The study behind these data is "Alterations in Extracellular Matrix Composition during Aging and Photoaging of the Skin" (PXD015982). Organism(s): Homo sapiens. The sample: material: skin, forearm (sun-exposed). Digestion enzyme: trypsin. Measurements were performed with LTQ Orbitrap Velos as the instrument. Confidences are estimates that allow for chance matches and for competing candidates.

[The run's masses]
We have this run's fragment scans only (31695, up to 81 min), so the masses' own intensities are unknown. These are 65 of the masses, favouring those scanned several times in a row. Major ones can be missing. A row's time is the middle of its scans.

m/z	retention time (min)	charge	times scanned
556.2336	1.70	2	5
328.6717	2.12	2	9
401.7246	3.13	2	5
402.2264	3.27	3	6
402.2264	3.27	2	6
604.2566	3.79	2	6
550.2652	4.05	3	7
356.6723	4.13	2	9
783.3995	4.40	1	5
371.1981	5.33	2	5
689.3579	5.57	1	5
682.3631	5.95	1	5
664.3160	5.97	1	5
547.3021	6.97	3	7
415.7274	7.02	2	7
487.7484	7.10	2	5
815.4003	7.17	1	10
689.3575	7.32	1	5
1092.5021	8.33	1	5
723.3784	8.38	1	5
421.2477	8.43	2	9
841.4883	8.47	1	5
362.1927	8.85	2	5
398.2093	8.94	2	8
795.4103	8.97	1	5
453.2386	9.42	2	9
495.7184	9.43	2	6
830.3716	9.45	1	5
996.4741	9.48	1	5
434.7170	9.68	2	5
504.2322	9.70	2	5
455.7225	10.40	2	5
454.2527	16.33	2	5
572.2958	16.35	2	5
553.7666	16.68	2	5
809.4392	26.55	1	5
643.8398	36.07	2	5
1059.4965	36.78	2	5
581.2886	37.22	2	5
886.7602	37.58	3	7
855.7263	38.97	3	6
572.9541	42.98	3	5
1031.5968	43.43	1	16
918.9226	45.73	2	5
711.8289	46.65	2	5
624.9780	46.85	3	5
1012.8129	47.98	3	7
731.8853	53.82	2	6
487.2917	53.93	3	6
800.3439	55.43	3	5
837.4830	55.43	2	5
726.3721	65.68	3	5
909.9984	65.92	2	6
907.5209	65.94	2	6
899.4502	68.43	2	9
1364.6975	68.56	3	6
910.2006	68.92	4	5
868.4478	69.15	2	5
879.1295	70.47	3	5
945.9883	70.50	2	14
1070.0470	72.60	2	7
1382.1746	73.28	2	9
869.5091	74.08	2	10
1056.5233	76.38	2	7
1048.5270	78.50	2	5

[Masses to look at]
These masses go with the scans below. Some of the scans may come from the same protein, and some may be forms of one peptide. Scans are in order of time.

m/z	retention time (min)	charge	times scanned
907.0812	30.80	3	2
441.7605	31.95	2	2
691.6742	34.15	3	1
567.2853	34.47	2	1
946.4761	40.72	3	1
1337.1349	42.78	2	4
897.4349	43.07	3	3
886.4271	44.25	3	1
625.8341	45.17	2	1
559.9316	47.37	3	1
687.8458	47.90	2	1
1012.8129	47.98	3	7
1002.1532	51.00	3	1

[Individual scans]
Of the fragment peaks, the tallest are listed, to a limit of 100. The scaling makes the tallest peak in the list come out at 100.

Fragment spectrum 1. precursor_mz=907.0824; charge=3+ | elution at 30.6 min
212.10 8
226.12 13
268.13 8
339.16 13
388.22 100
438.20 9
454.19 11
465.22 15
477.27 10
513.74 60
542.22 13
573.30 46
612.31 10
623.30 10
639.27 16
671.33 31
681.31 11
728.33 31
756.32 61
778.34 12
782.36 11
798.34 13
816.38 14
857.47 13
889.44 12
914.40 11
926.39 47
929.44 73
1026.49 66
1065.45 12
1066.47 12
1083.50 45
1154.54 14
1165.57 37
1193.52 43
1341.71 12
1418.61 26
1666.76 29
Candidate peptides:
1) GAP[+15.9949]GDRGEP[+15.9949]GPP[+15.9949]GPAGFAGPP[+15.9949]GADGQP[+15.9949]GAK (0.35)
From: Collagen alpha-1(I) chain (COL1A1, P02452), if the peptide is right
Fragment ions: [(388.22, "y4"), (929.44, "y10"), (1026.49, "y11"), (756.32, "b8"), (513.74, "y11^2"), (926.39, "b10"), (573.30, "y6"), (1083.50, "y12"), (1193.52, "b13"), (728.33, "a8"), (465.22, "y10^2"), (1154.54, "y13"), (816.38, "y9"), (542.22, "internal P[+15.9949]GADGQ"), (339.16, "internal P[+15.9949]GPA"), (226.12, "internal GPA"), (1065.45, "b24-NH3^2"), (1066.47, "y12-NH3"), (454.19, "internal PP[+15.9949]GAD"), (438.20, "internal P[+15.9949]GPP[+15.9949]G"), (268.13, "internal P[+15.9949]GP")]

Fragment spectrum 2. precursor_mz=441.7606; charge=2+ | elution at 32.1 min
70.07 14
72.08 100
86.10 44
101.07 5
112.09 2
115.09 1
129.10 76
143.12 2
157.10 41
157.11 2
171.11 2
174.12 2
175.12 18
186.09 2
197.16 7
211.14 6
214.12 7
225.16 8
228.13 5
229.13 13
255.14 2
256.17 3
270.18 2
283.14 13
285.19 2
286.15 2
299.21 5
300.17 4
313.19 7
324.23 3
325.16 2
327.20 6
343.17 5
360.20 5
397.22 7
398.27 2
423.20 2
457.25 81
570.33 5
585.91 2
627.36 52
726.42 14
Candidate peptides:
1) GVVGLPGQR (0.99)
From: Collagen alpha-1(I) chain (COL1A1, P02452)
Fragment ions: [(72.08, "Imm-V"), (457.25, "y4"), (129.10, "a2"), (627.36, "y6"), (86.10, "Imm-L/I"), (157.10, "b2"), (175.12, "y1"), (726.42, "y7"), (70.07, "Imm-P"), (283.14, "internal PGQ"), (229.13, "y4^2"), (313.19, "b4"), (211.14, "internal LP"), (570.33, "y5"), (101.07, "Imm-Q"), (343.17, "y3-NH3"), (360.20, "y3"), (256.17, "b3"), (186.09, "internal GQ"), (285.19, "a4"), (286.15, "y2-NH3"), (157.11, "y1-H2O"), (143.12, "internal GL-CO"), (270.18, "internal VGL"), (171.11, "internal GL"), (112.09, "Imm-R-NH3")]

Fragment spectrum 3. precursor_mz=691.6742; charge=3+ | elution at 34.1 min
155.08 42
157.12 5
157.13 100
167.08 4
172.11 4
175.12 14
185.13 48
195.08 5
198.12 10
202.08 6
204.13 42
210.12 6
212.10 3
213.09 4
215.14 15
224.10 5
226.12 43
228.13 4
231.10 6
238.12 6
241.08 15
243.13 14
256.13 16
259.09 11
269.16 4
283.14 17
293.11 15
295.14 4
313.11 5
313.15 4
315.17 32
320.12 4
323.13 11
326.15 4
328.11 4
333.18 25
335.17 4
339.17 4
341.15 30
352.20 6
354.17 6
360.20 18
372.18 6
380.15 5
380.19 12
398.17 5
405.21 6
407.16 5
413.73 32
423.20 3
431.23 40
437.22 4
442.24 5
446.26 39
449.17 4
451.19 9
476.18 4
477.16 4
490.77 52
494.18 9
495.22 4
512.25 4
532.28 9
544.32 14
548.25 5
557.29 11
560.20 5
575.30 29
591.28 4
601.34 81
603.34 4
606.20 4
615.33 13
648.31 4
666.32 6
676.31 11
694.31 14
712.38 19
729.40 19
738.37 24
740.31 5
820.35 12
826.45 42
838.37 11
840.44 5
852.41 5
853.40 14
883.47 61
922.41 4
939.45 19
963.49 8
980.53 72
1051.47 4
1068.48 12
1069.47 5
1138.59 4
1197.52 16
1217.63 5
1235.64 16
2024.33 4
Candidate peptides:
1) GSPGADGPAGAPGTPGPQGIAGQR (0.90)
From: Collagen alpha-1(I) chain (COL1A1, P02452)
Fragment ions: [(601.34, "y6"), (980.53, "y10"), (883.47, "y9"), (490.77, "y10^2"), (226.12, "internal PGA"), (826.45, "y8"), (431.23, "y4"), (413.73, "y8^2"), (341.15, "internal PGAD"), (712.38, "y7-NH3"), (729.40, "y7"), (360.20, "y3"), (283.14, "internal GPQ"), (256.13, "internal PGT"), (1235.64, "y13"), (175.12, "y1"), (544.32, "y5"), (820.35, "b11-H2O"), (380.19, "internal PGPQ"), (838.37, "b11"), (532.28, "y11-H2O^2"), (963.49, "y10-NH3"), (405.21, "y8-NH3^2"), (238.12, "internal PGT-H2O"), (442.24, "y9^2"), (398.17, "internal PGADG"), (1217.63, "y13-H2O"), (224.10, "b3-H2O"), (1138.59, "y12"), (313.15, "internal SPGA"), (437.22, "internal PGPQG")]
Apparently also in the isolation window: ALEESNYELEGK [z=2] - b2 185.13, y2 204.13, y3 333.18, y4 446.26, y5 575.30, y7 852.41, y8 939.45, y9 1068.48, y10 1197.52

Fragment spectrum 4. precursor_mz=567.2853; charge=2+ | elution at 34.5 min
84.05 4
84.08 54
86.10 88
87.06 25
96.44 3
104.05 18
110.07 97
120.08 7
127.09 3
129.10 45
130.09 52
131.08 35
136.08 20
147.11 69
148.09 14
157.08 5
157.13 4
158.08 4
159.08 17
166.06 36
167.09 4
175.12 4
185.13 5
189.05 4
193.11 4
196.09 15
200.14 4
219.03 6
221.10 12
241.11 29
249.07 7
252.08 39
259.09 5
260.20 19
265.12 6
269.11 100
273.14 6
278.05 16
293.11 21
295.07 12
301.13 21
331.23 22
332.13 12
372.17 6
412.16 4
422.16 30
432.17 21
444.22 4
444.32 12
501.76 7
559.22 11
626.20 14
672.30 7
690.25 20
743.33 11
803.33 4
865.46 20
Candidate peptides:
1) MHYEEIALK (0.99)
From: Keratin, type II cytoskeletal 74 (KRT74, Q7RTS7) (or a close relative)
Fragment ions: [(269.11, "b2"), (110.07, "Imm-H"), (86.10, "Imm-L/I"), (147.11, "y1"), (84.08, "Imm-K-NH3"), (130.09, "y1-NH3"), (129.10, "y1-H2O"), (422.16, "internal YEE"), (241.11, "a2"), (331.23, "y3"), (432.17, "b3"), (293.11, "internal YE"), (301.13, "internal HY"), (865.46, "y7"), (136.08, "Imm-Y"), (690.25, "b5"), (260.20, "y2"), (104.05, "Imm-M"), (444.32, "y4"), (559.22, "internal HYEE"), (501.76, "y8^2"), (372.17, "internal EEI"), (273.14, "internal HY-CO"), (265.12, "internal YE-CO"), (259.09, "internal EE"), (185.13, "internal IA"), (157.13, "internal IA-CO"), (803.33, "b6"), (84.05, "Imm-E-H2O")]

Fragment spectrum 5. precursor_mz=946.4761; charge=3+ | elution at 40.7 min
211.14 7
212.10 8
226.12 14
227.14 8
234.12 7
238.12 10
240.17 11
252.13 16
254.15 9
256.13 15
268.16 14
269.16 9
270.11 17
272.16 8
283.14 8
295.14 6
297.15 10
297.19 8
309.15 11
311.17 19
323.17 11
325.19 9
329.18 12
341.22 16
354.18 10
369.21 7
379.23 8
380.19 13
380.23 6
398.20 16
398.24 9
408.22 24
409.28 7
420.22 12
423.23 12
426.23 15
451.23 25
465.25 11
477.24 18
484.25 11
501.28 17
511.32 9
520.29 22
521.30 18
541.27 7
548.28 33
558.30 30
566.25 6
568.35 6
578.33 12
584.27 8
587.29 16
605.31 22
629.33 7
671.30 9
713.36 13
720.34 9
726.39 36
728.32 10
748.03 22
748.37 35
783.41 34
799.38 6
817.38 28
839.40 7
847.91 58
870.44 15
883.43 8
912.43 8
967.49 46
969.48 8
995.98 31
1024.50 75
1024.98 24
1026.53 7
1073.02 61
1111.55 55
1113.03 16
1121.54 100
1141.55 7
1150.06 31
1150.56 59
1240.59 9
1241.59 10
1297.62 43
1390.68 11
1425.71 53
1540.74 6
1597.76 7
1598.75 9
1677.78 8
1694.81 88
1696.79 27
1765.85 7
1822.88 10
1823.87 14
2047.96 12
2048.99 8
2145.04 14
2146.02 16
Candidate peptides:
1) GLTGPIGPPGPAGAPGDKGESGPSGPAGPTGAR (0.99)
From: Collagen alpha-1(I) chain (COL1A1, P02452)
Fragment ions: [(1121.54, "y26^2"), (1694.81, "y19"), (1024.50, "y12"), (1073.02, "y25^2"), (1150.56, "y27^2 M+1"), (847.91, "y19^2"), (1111.55, "y13"), (1425.71, "y16"), (967.49, "y11"), (1297.62, "y15"), (726.39, "y8"), (783.41, "y9"), (1150.06, "y27^2"), (995.98, "y23^2"), (558.30, "y6"), (451.23, "internal PGPAGA"), (408.22, "b5-H2O"), (311.17, "b4-H2O"), (521.30, "b6-H2O"), (501.28, "y5"), (270.11, "internal PGD"), (1113.03, "y26-NH3^2"), (252.13, "internal GPP"), (870.44, "y10"), (426.23, "b5"), (256.13, "internal TGP"), (268.16, "internal GPI"), (2145.04, "y25"), (226.12, "internal GPA"), (1823.87, "y21 M+1"), (713.36, "y16^2"), (380.19, "internal PGPAG"), (2047.96, "y24"), (420.22, "internal PPGPA"), (578.33, "b7-H2O"), (329.18, "b4"), (323.17, "internal PGPA"), (484.25, "y11^2"), (309.15, "internal GPPG"), (238.12, "internal TGP-H2O"), (297.15, "internal PAGA"), (1822.88, "y21"), (1241.59, "y14 M+1"), (1598.75, "y18 M+1"), (254.15, "b3-H2O"), (398.24, "a5"), (1240.59, "y14"), (325.19, "internal GPIG"), (272.16, "b3"), (283.14, "internal GPAG"), (883.43, "y20^2"), (1677.78, "y19-NH3"), (541.27, "y6-NH3"), (211.14, "internal PI"), (839.40, "y19-NH3^2"), (1597.76, "y18"), (1141.55, "y27-NH3^2"), (629.33, "y7"), (369.21, "internal LTGP"), (1765.85, "y20"), (1540.74, "y17"), (799.38, "y18^2")]

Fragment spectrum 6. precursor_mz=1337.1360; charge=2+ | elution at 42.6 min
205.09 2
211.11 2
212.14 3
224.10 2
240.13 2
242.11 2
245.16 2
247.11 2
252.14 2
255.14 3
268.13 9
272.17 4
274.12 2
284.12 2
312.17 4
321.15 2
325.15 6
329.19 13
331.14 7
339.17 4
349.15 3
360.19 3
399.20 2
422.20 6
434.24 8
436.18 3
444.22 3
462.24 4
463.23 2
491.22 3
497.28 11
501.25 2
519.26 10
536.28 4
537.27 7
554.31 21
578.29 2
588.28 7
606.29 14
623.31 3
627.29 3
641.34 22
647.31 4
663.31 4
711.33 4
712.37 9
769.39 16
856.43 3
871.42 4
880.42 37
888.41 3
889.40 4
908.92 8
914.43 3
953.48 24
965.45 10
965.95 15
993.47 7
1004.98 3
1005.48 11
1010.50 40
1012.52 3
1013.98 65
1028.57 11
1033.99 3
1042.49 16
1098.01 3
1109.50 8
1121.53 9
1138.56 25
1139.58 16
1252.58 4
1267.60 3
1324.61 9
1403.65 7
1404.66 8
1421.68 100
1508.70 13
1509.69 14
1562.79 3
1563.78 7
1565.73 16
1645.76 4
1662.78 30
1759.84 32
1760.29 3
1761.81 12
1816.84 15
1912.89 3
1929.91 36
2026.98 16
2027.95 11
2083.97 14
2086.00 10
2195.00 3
Candidate peptides:
1) GFSGLQGPP[+15.9949]GPPGSPGEQGPSGASGPAGPR (0.90)
From: Collagen alpha-1(I) chain (COL1A1, P02452)
Fragment ions: [(1421.68, "y16"), (1013.98, "y23^2"), (1010.50, "y12"), (880.42, "y20^2"), (1929.91, "y22"), (1759.84, "y20"), (1662.78, "y19"), (1138.56, "y13"), (953.48, "y11"), (641.34, "y7"), (554.31, "y6"), (2026.98, "y23"), (769.39, "y9"), (1042.49, "y24^2"), (1565.73, "y18"), (1816.84, "y21"), (965.95, "y22^2 M+1"), (2083.97, "y24"), (329.19, "y3"), (1508.70, "y17"), (497.28, "y5"), (1005.48, "y23-NH3^2"), (519.26, "internal PP[+15.9949]GPPG"), (965.45, "y22^2"), (1121.53, "y13-NH3"), (1324.61, "y15"), (712.37, "y8"), (268.13, "internal GPP[+15.9949]"), (434.24, "a5"), (908.92, "y21^2"), (1404.66, "y16-NH3"), (331.14, "b4-H2O"), (993.47, "b11-H2O"), (1403.65, "y16-H2O"), (422.20, "internal P[+15.9949]GPPG"), (325.15, "internal GPP[+15.9949]G"), (647.31, "b7"), (462.24, "b5"), (339.17, "internal PPGS"), (312.17, "y3-NH3"), (1645.76, "b18-H2O"), (272.17, "y2"), (871.42, "y20-H2O^2"), (711.33, "y16^2"), (1252.58, "b14"), (2195.00, "y25-NH3"), (1033.99, "y24-NH3^2"), (914.43, "b10"), (1098.01, "y25-NH3^2"), (1267.60, "y14"), (1912.89, "y22-NH3"), (255.14, "y2-NH3"), (1004.98, "y23-H2O^2"), (856.43, "y10"), (444.22, "b5-H2O"), (349.15, "b4"), (623.31, "y7-H2O"), (321.15, "a4"), (284.12, "internal PGE"), (274.12, "b3-H2O"), (252.14, "internal GPP"), (205.09, "b2"), (242.11, "internal PGS"), (224.10, "internal PGS-H2O"), (211.11, "internal PP[+15.9949]")]

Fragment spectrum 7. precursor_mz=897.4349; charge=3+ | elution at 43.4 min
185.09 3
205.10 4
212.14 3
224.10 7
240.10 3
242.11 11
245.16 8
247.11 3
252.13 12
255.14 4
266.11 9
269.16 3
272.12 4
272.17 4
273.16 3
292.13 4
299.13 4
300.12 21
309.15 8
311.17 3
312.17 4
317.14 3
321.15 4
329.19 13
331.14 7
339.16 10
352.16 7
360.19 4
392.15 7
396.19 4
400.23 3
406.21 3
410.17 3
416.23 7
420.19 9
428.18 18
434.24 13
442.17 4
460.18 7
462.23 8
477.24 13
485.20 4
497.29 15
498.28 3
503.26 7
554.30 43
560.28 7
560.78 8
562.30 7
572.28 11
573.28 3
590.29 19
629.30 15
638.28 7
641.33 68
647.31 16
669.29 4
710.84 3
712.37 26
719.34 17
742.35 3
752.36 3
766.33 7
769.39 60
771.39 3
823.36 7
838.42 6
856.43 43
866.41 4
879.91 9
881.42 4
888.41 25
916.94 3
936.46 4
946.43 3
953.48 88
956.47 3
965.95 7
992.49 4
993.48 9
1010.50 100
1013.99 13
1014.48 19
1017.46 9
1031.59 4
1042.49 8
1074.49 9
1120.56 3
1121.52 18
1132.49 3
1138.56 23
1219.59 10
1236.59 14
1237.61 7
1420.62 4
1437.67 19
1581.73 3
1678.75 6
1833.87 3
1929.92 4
Candidate peptides: unknown

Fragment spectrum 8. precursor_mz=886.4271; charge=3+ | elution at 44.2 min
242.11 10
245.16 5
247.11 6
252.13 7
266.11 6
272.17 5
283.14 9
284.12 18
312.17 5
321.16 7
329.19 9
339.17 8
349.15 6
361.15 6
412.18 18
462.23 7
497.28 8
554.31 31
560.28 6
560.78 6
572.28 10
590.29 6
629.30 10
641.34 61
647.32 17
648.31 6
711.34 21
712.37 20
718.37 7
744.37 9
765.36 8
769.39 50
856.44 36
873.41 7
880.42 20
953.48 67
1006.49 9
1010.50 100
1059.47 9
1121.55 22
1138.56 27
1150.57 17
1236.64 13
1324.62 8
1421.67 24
Compared with scan 6, the neutral mass is about 16.00 Da lighter. Shared peaks include scan 6's y10, y11, y12, y13, y15, y16, y16^2 and y20^2.
Candidate peptides:
1) GFSGLQGPPGPPGSPGEQGPSGASGPAGPR (0.99)
From: Collagen alpha-1(I) chain (COL1A1, P02452)
Fragment ions: [(1010.50, "y12"), (953.48, "y11"), (641.34, "y7"), (769.39, "y9"), (856.44, "y10"), (554.31, "y6"), (1138.56, "y13"), (1421.67, "y16"), (711.34, "y16^2"), (712.37, "y8"), (880.42, "y20^2"), (412.18, "internal PGEQ"), (284.12, "internal PGE"), (647.32, "b7"), (629.30, "b7-H2O"), (242.11, "internal PGS"), (572.28, "b6-H2O"), (329.19, "y3"), (744.37, "b8"), (497.28, "y5"), (339.17, "internal PPGS"), (1324.62, "y15"), (321.16, "a4"), (462.23, "b5"), (252.13, "internal GPP"), (590.29, "b6"), (266.11, "internal PGE-H2O"), (349.15, "b4"), (560.78, "y13-H2O^2"), (272.17, "y2"), (312.17, "y3-NH3")]

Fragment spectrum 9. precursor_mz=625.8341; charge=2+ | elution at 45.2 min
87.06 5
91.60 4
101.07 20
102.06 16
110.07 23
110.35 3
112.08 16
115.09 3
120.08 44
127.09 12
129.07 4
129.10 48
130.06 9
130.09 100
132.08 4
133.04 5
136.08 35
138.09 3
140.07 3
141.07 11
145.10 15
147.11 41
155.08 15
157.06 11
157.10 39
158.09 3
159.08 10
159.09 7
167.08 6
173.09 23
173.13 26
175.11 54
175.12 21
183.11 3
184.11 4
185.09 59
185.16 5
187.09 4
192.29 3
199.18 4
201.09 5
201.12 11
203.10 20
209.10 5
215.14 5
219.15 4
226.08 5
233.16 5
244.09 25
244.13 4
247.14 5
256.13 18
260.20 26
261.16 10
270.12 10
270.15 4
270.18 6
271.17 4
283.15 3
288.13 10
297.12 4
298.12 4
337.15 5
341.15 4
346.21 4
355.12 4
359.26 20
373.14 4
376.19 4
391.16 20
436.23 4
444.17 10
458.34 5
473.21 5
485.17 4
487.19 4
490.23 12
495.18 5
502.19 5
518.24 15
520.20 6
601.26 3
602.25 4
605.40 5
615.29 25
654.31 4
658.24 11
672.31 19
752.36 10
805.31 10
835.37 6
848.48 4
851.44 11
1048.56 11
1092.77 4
Candidate peptides:
1) TTAENEFVVLK (0.99)
From: Keratin, type II cytoskeletal 74 (KRT74, Q7RTS7) (or a close relative)
Fragment ions: [(130.09, "y1-NH3"), (185.09, "b2-H2O"), (175.11, "a2"), (129.10, "y1-H2O"), (120.08, "Imm-F"), (147.11, "y1"), (260.20, "y2"), (203.10, "b2"), (359.26, "y3"), (391.16, "internal NEF"), (256.13, "b3-H2O"), (102.06, "Imm-E"), (490.23, "internal NEFV"), (1048.56, "y9"), (444.17, "internal AENE"), (520.20, "internal ENEF"), (458.34, "y4"), (87.06, "Imm-N"), (605.40, "y5"), (346.21, "internal FVV"), (376.19, "internal EFV"), (848.48, "y7")]

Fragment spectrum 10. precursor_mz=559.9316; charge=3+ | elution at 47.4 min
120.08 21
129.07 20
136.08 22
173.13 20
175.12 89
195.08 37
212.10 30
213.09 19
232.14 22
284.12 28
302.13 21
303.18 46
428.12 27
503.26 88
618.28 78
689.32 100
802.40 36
Candidate peptides:
1) QC[+57.0215]SSLQTAIADAEQR (0.90)
From: Keratin, type II cytoskeletal 75 (KRT75, O95678) (or a close relative)
Fragment ions: [(689.32, "y6"), (175.12, "y1"), (503.26, "y4"), (618.28, "y5"), (303.18, "y2"), (802.40, "y7")]

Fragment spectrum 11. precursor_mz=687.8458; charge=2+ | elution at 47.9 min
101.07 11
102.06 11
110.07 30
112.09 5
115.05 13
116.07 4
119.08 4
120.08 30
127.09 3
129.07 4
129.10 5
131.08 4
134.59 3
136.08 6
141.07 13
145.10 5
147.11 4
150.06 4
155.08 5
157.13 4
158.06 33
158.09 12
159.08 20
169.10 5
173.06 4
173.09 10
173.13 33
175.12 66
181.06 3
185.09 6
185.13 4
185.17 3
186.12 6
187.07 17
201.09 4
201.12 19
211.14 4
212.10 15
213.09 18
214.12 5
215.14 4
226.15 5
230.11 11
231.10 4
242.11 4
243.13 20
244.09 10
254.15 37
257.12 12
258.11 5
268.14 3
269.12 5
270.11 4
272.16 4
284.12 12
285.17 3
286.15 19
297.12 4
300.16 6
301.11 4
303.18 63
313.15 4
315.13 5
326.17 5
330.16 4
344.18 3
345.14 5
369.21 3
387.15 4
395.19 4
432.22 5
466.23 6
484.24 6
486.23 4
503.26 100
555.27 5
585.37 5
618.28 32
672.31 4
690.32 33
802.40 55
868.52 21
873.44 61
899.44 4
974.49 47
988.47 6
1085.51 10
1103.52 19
Candidate peptides:
1) ASLETAIADAEQR (0.99)
From: Keratin, type II cytoskeletal 74 (KRT74, Q7RTS7) (or a close relative)
Fragment ions: [(503.26, "y4"), (175.12, "y1"), (303.18, "y2"), (873.44, "y8"), (802.40, "y7"), (974.49, "y9"), (254.15, "b3-H2O"), (173.13, "internal SL-CO"), (618.28, "y5"), (243.13, "internal LE"), (159.08, "b2"), (1103.52, "y10"), (201.12, "internal SL"), (286.15, "y2-NH3"), (213.09, "internal ET-H2O"), (187.07, "internal AD"), (141.07, "b2-H2O"), (158.09, "y1-NH3"), (101.07, "Imm-Q"), (230.11, "internal EQ-CO"), (102.06, "Imm-E"), (173.09, "internal TA"), (1085.51, "y10-H2O"), (300.16, "internal IAD"), (484.24, "b5-H2O"), (258.11, "internal EQ"), (432.22, "y3"), (155.08, "internal TA-H2O"), (326.17, "internal LET-H2O"), (112.09, "Imm-R-NH3"), (555.27, "b6-H2O"), (145.10, "internal TA-CO"), (272.16, "b3"), (215.14, "internal LE-CO"), (185.13, "internal AI"), (231.10, "internal ET"), (201.09, "internal AE"), (131.08, "a2"), (330.16, "internal SLE"), (486.23, "y4-NH3"), (387.15, "internal ADAE"), (157.13, "internal AI-CO"), (285.17, "y2-H2O"), (344.18, "internal LET")]

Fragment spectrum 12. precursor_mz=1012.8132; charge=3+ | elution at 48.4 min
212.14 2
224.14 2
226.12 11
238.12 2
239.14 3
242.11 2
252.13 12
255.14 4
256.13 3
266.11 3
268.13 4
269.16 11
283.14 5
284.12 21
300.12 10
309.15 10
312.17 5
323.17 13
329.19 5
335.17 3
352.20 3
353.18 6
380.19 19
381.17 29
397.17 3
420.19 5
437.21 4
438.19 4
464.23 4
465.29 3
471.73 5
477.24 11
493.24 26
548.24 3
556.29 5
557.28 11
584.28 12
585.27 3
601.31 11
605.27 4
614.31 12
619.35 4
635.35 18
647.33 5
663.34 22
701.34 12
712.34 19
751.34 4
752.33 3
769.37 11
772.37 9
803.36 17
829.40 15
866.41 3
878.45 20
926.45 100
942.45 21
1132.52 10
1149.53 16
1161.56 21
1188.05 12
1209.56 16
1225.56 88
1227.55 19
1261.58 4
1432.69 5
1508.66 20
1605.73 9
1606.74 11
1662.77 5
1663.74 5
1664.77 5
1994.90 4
Candidate peptides:
1) GLP[+15.9949]GPPGAPGPQGFQGPPGEPGEP[+15.9949]GASGPMGPR (0.15)
2) GLP[+15.9949]GPPGAPGPQGFQGPPGEP[+15.9949]GEPGASGPMGPR (0.15)
From: Collagen alpha-1(I) chain (COL1A1, P02452), if the peptide is right
Fragment ions, assuming the first: [(1225.56, "y13"), (381.17, "internal PPGE"), (493.24, "internal P[+15.9949]GPPGA"), (663.34, "b8"), (284.12, "internal PGE"), (942.45, "y10"), (1508.66, "y16"), (380.19, "internal PGPQ"), (635.35, "a8"), (803.36, "y17^2"), (829.40, "y9"), (323.17, "b4-H2O"), (614.31, "y6"), (584.28, "internal PGPQGF"), (701.34, "y7"), (252.13, "internal GPP"), (1606.74, "y17 M+1"), (226.12, "internal PGA"), (477.24, "internal PPGAPG"), (557.28, "y5"), (309.15, "internal GPPG"), (300.12, "internal GEP[+15.9949]"), (772.37, "y8"), (1605.73, "y17"), (471.73, "y10^2"), (283.14, "internal GPQ"), (329.19, "y3"), (1662.77, "y18"), (312.17, "y3-NH3"), (438.19, "internal PGEPG"), (1994.90, "y21"), (437.21, "internal PGPQG"), (268.13, "internal P[+15.9949]GP"), (255.14, "y2-NH3"), (397.17, "internal PGEP[+15.9949]"), (266.11, "internal PGE-H2O"), (242.11, "internal P[+15.9949]GA")]

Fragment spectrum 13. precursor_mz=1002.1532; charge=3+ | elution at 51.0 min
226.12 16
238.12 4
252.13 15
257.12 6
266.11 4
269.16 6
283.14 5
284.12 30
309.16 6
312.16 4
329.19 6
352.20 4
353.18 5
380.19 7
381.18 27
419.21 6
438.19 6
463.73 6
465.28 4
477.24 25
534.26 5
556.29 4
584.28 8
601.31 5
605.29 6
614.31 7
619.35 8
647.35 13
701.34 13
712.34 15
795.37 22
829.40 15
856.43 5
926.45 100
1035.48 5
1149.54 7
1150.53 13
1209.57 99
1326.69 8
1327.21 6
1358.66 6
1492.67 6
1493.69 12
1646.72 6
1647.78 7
Candidate peptides:
1) GLPGPPGAPGPQGFQGPPGEPGEPGASGPMGPR (0.90)
From: Collagen alpha-1(I) chain (COL1A1, P02452)
Fragment ions: [(926.45, "y10"), (1209.57, "y13"), (284.12, "internal PGE"), (381.18, "internal PPGE"), (477.24, "internal PGPPGA"), (795.37, "y17^2"), (226.12, "internal PQ"), (252.13, "internal PGP"), (829.40, "y9"), (701.34, "y7"), (647.35, "b8"), (619.35, "a8"), (584.28, "internal PGPQGF"), (380.19, "internal PGPQ"), (614.31, "y6"), (1492.67, "y16"), (463.73, "y10^2"), (438.19, "internal PGEPG"), (605.29, "y13^2"), (309.16, "internal GPPG"), (329.19, "y3"), (283.14, "internal GPQ"), (266.11, "internal PGE-H2O"), (312.16, "y3-NH3")]

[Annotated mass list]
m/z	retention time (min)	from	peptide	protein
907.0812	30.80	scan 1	GAP[+15.9949]GDRGEP[+15.9949]GPP[+15.9949]GPAGFAGPP[+15.9949]GADGQP[+15.9949]GAK (only a guess)	COL1A1, if the peptide is right
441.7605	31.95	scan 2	GVVGLPGQR	COL1A1
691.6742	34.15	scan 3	GSPGADGPAGAPGTPGPQGIAGQR	COL1A1
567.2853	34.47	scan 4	MHYEEIALK	KRT74 (or a close relative)
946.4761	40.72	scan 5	GLTGPIGPPGPAGAPGDKGESGPSGPAGPTGAR	COL1A1
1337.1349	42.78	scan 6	GFSGLQGPP[+15.9949]GPPGSPGEQGPSGASGPAGPR	COL1A1
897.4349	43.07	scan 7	not assigned	-
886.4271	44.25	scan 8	GFSGLQGPPGPPGSPGEQGPSGASGPAGPR	COL1A1
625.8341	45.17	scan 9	TTAENEFVVLK	KRT74 (or a close relative)
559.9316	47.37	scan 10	QC[+57.0215]SSLQTAIADAEQR	KRT75 (or a close relative)
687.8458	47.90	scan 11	ASLETAIADAEQR	KRT74 (or a close relative)
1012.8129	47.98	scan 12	GLP[+15.9949]GPPGAPGPQGFQGPPGEPGEP[+15.9949]GASGPMGPR (only a guess)	COL1A1, if the peptide is right
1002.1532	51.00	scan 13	GLPGPPGAPGPQGFQGPPGEPGEPGASGPMGPR	COL1A1

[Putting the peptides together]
- Scans 2, 3, 5, 6, 8 and 13: 5 peptides of Collagen alpha-1(I) chain (COL1A1, P02452). These scans cover residues 188-220, 764-796, 935-967 and 1112-1141 of its 1464 residues. Scans 1 and 12 may belong here too.
- Scans 4, 9 and 11: 3 peptides of Keratin, type II cytoskeletal 74 (KRT74, Q7RTS7). These scans cover residues 238-248, 316-324 and 380-392 of its 529 residues. 1 of the peptides could also come from a close relative.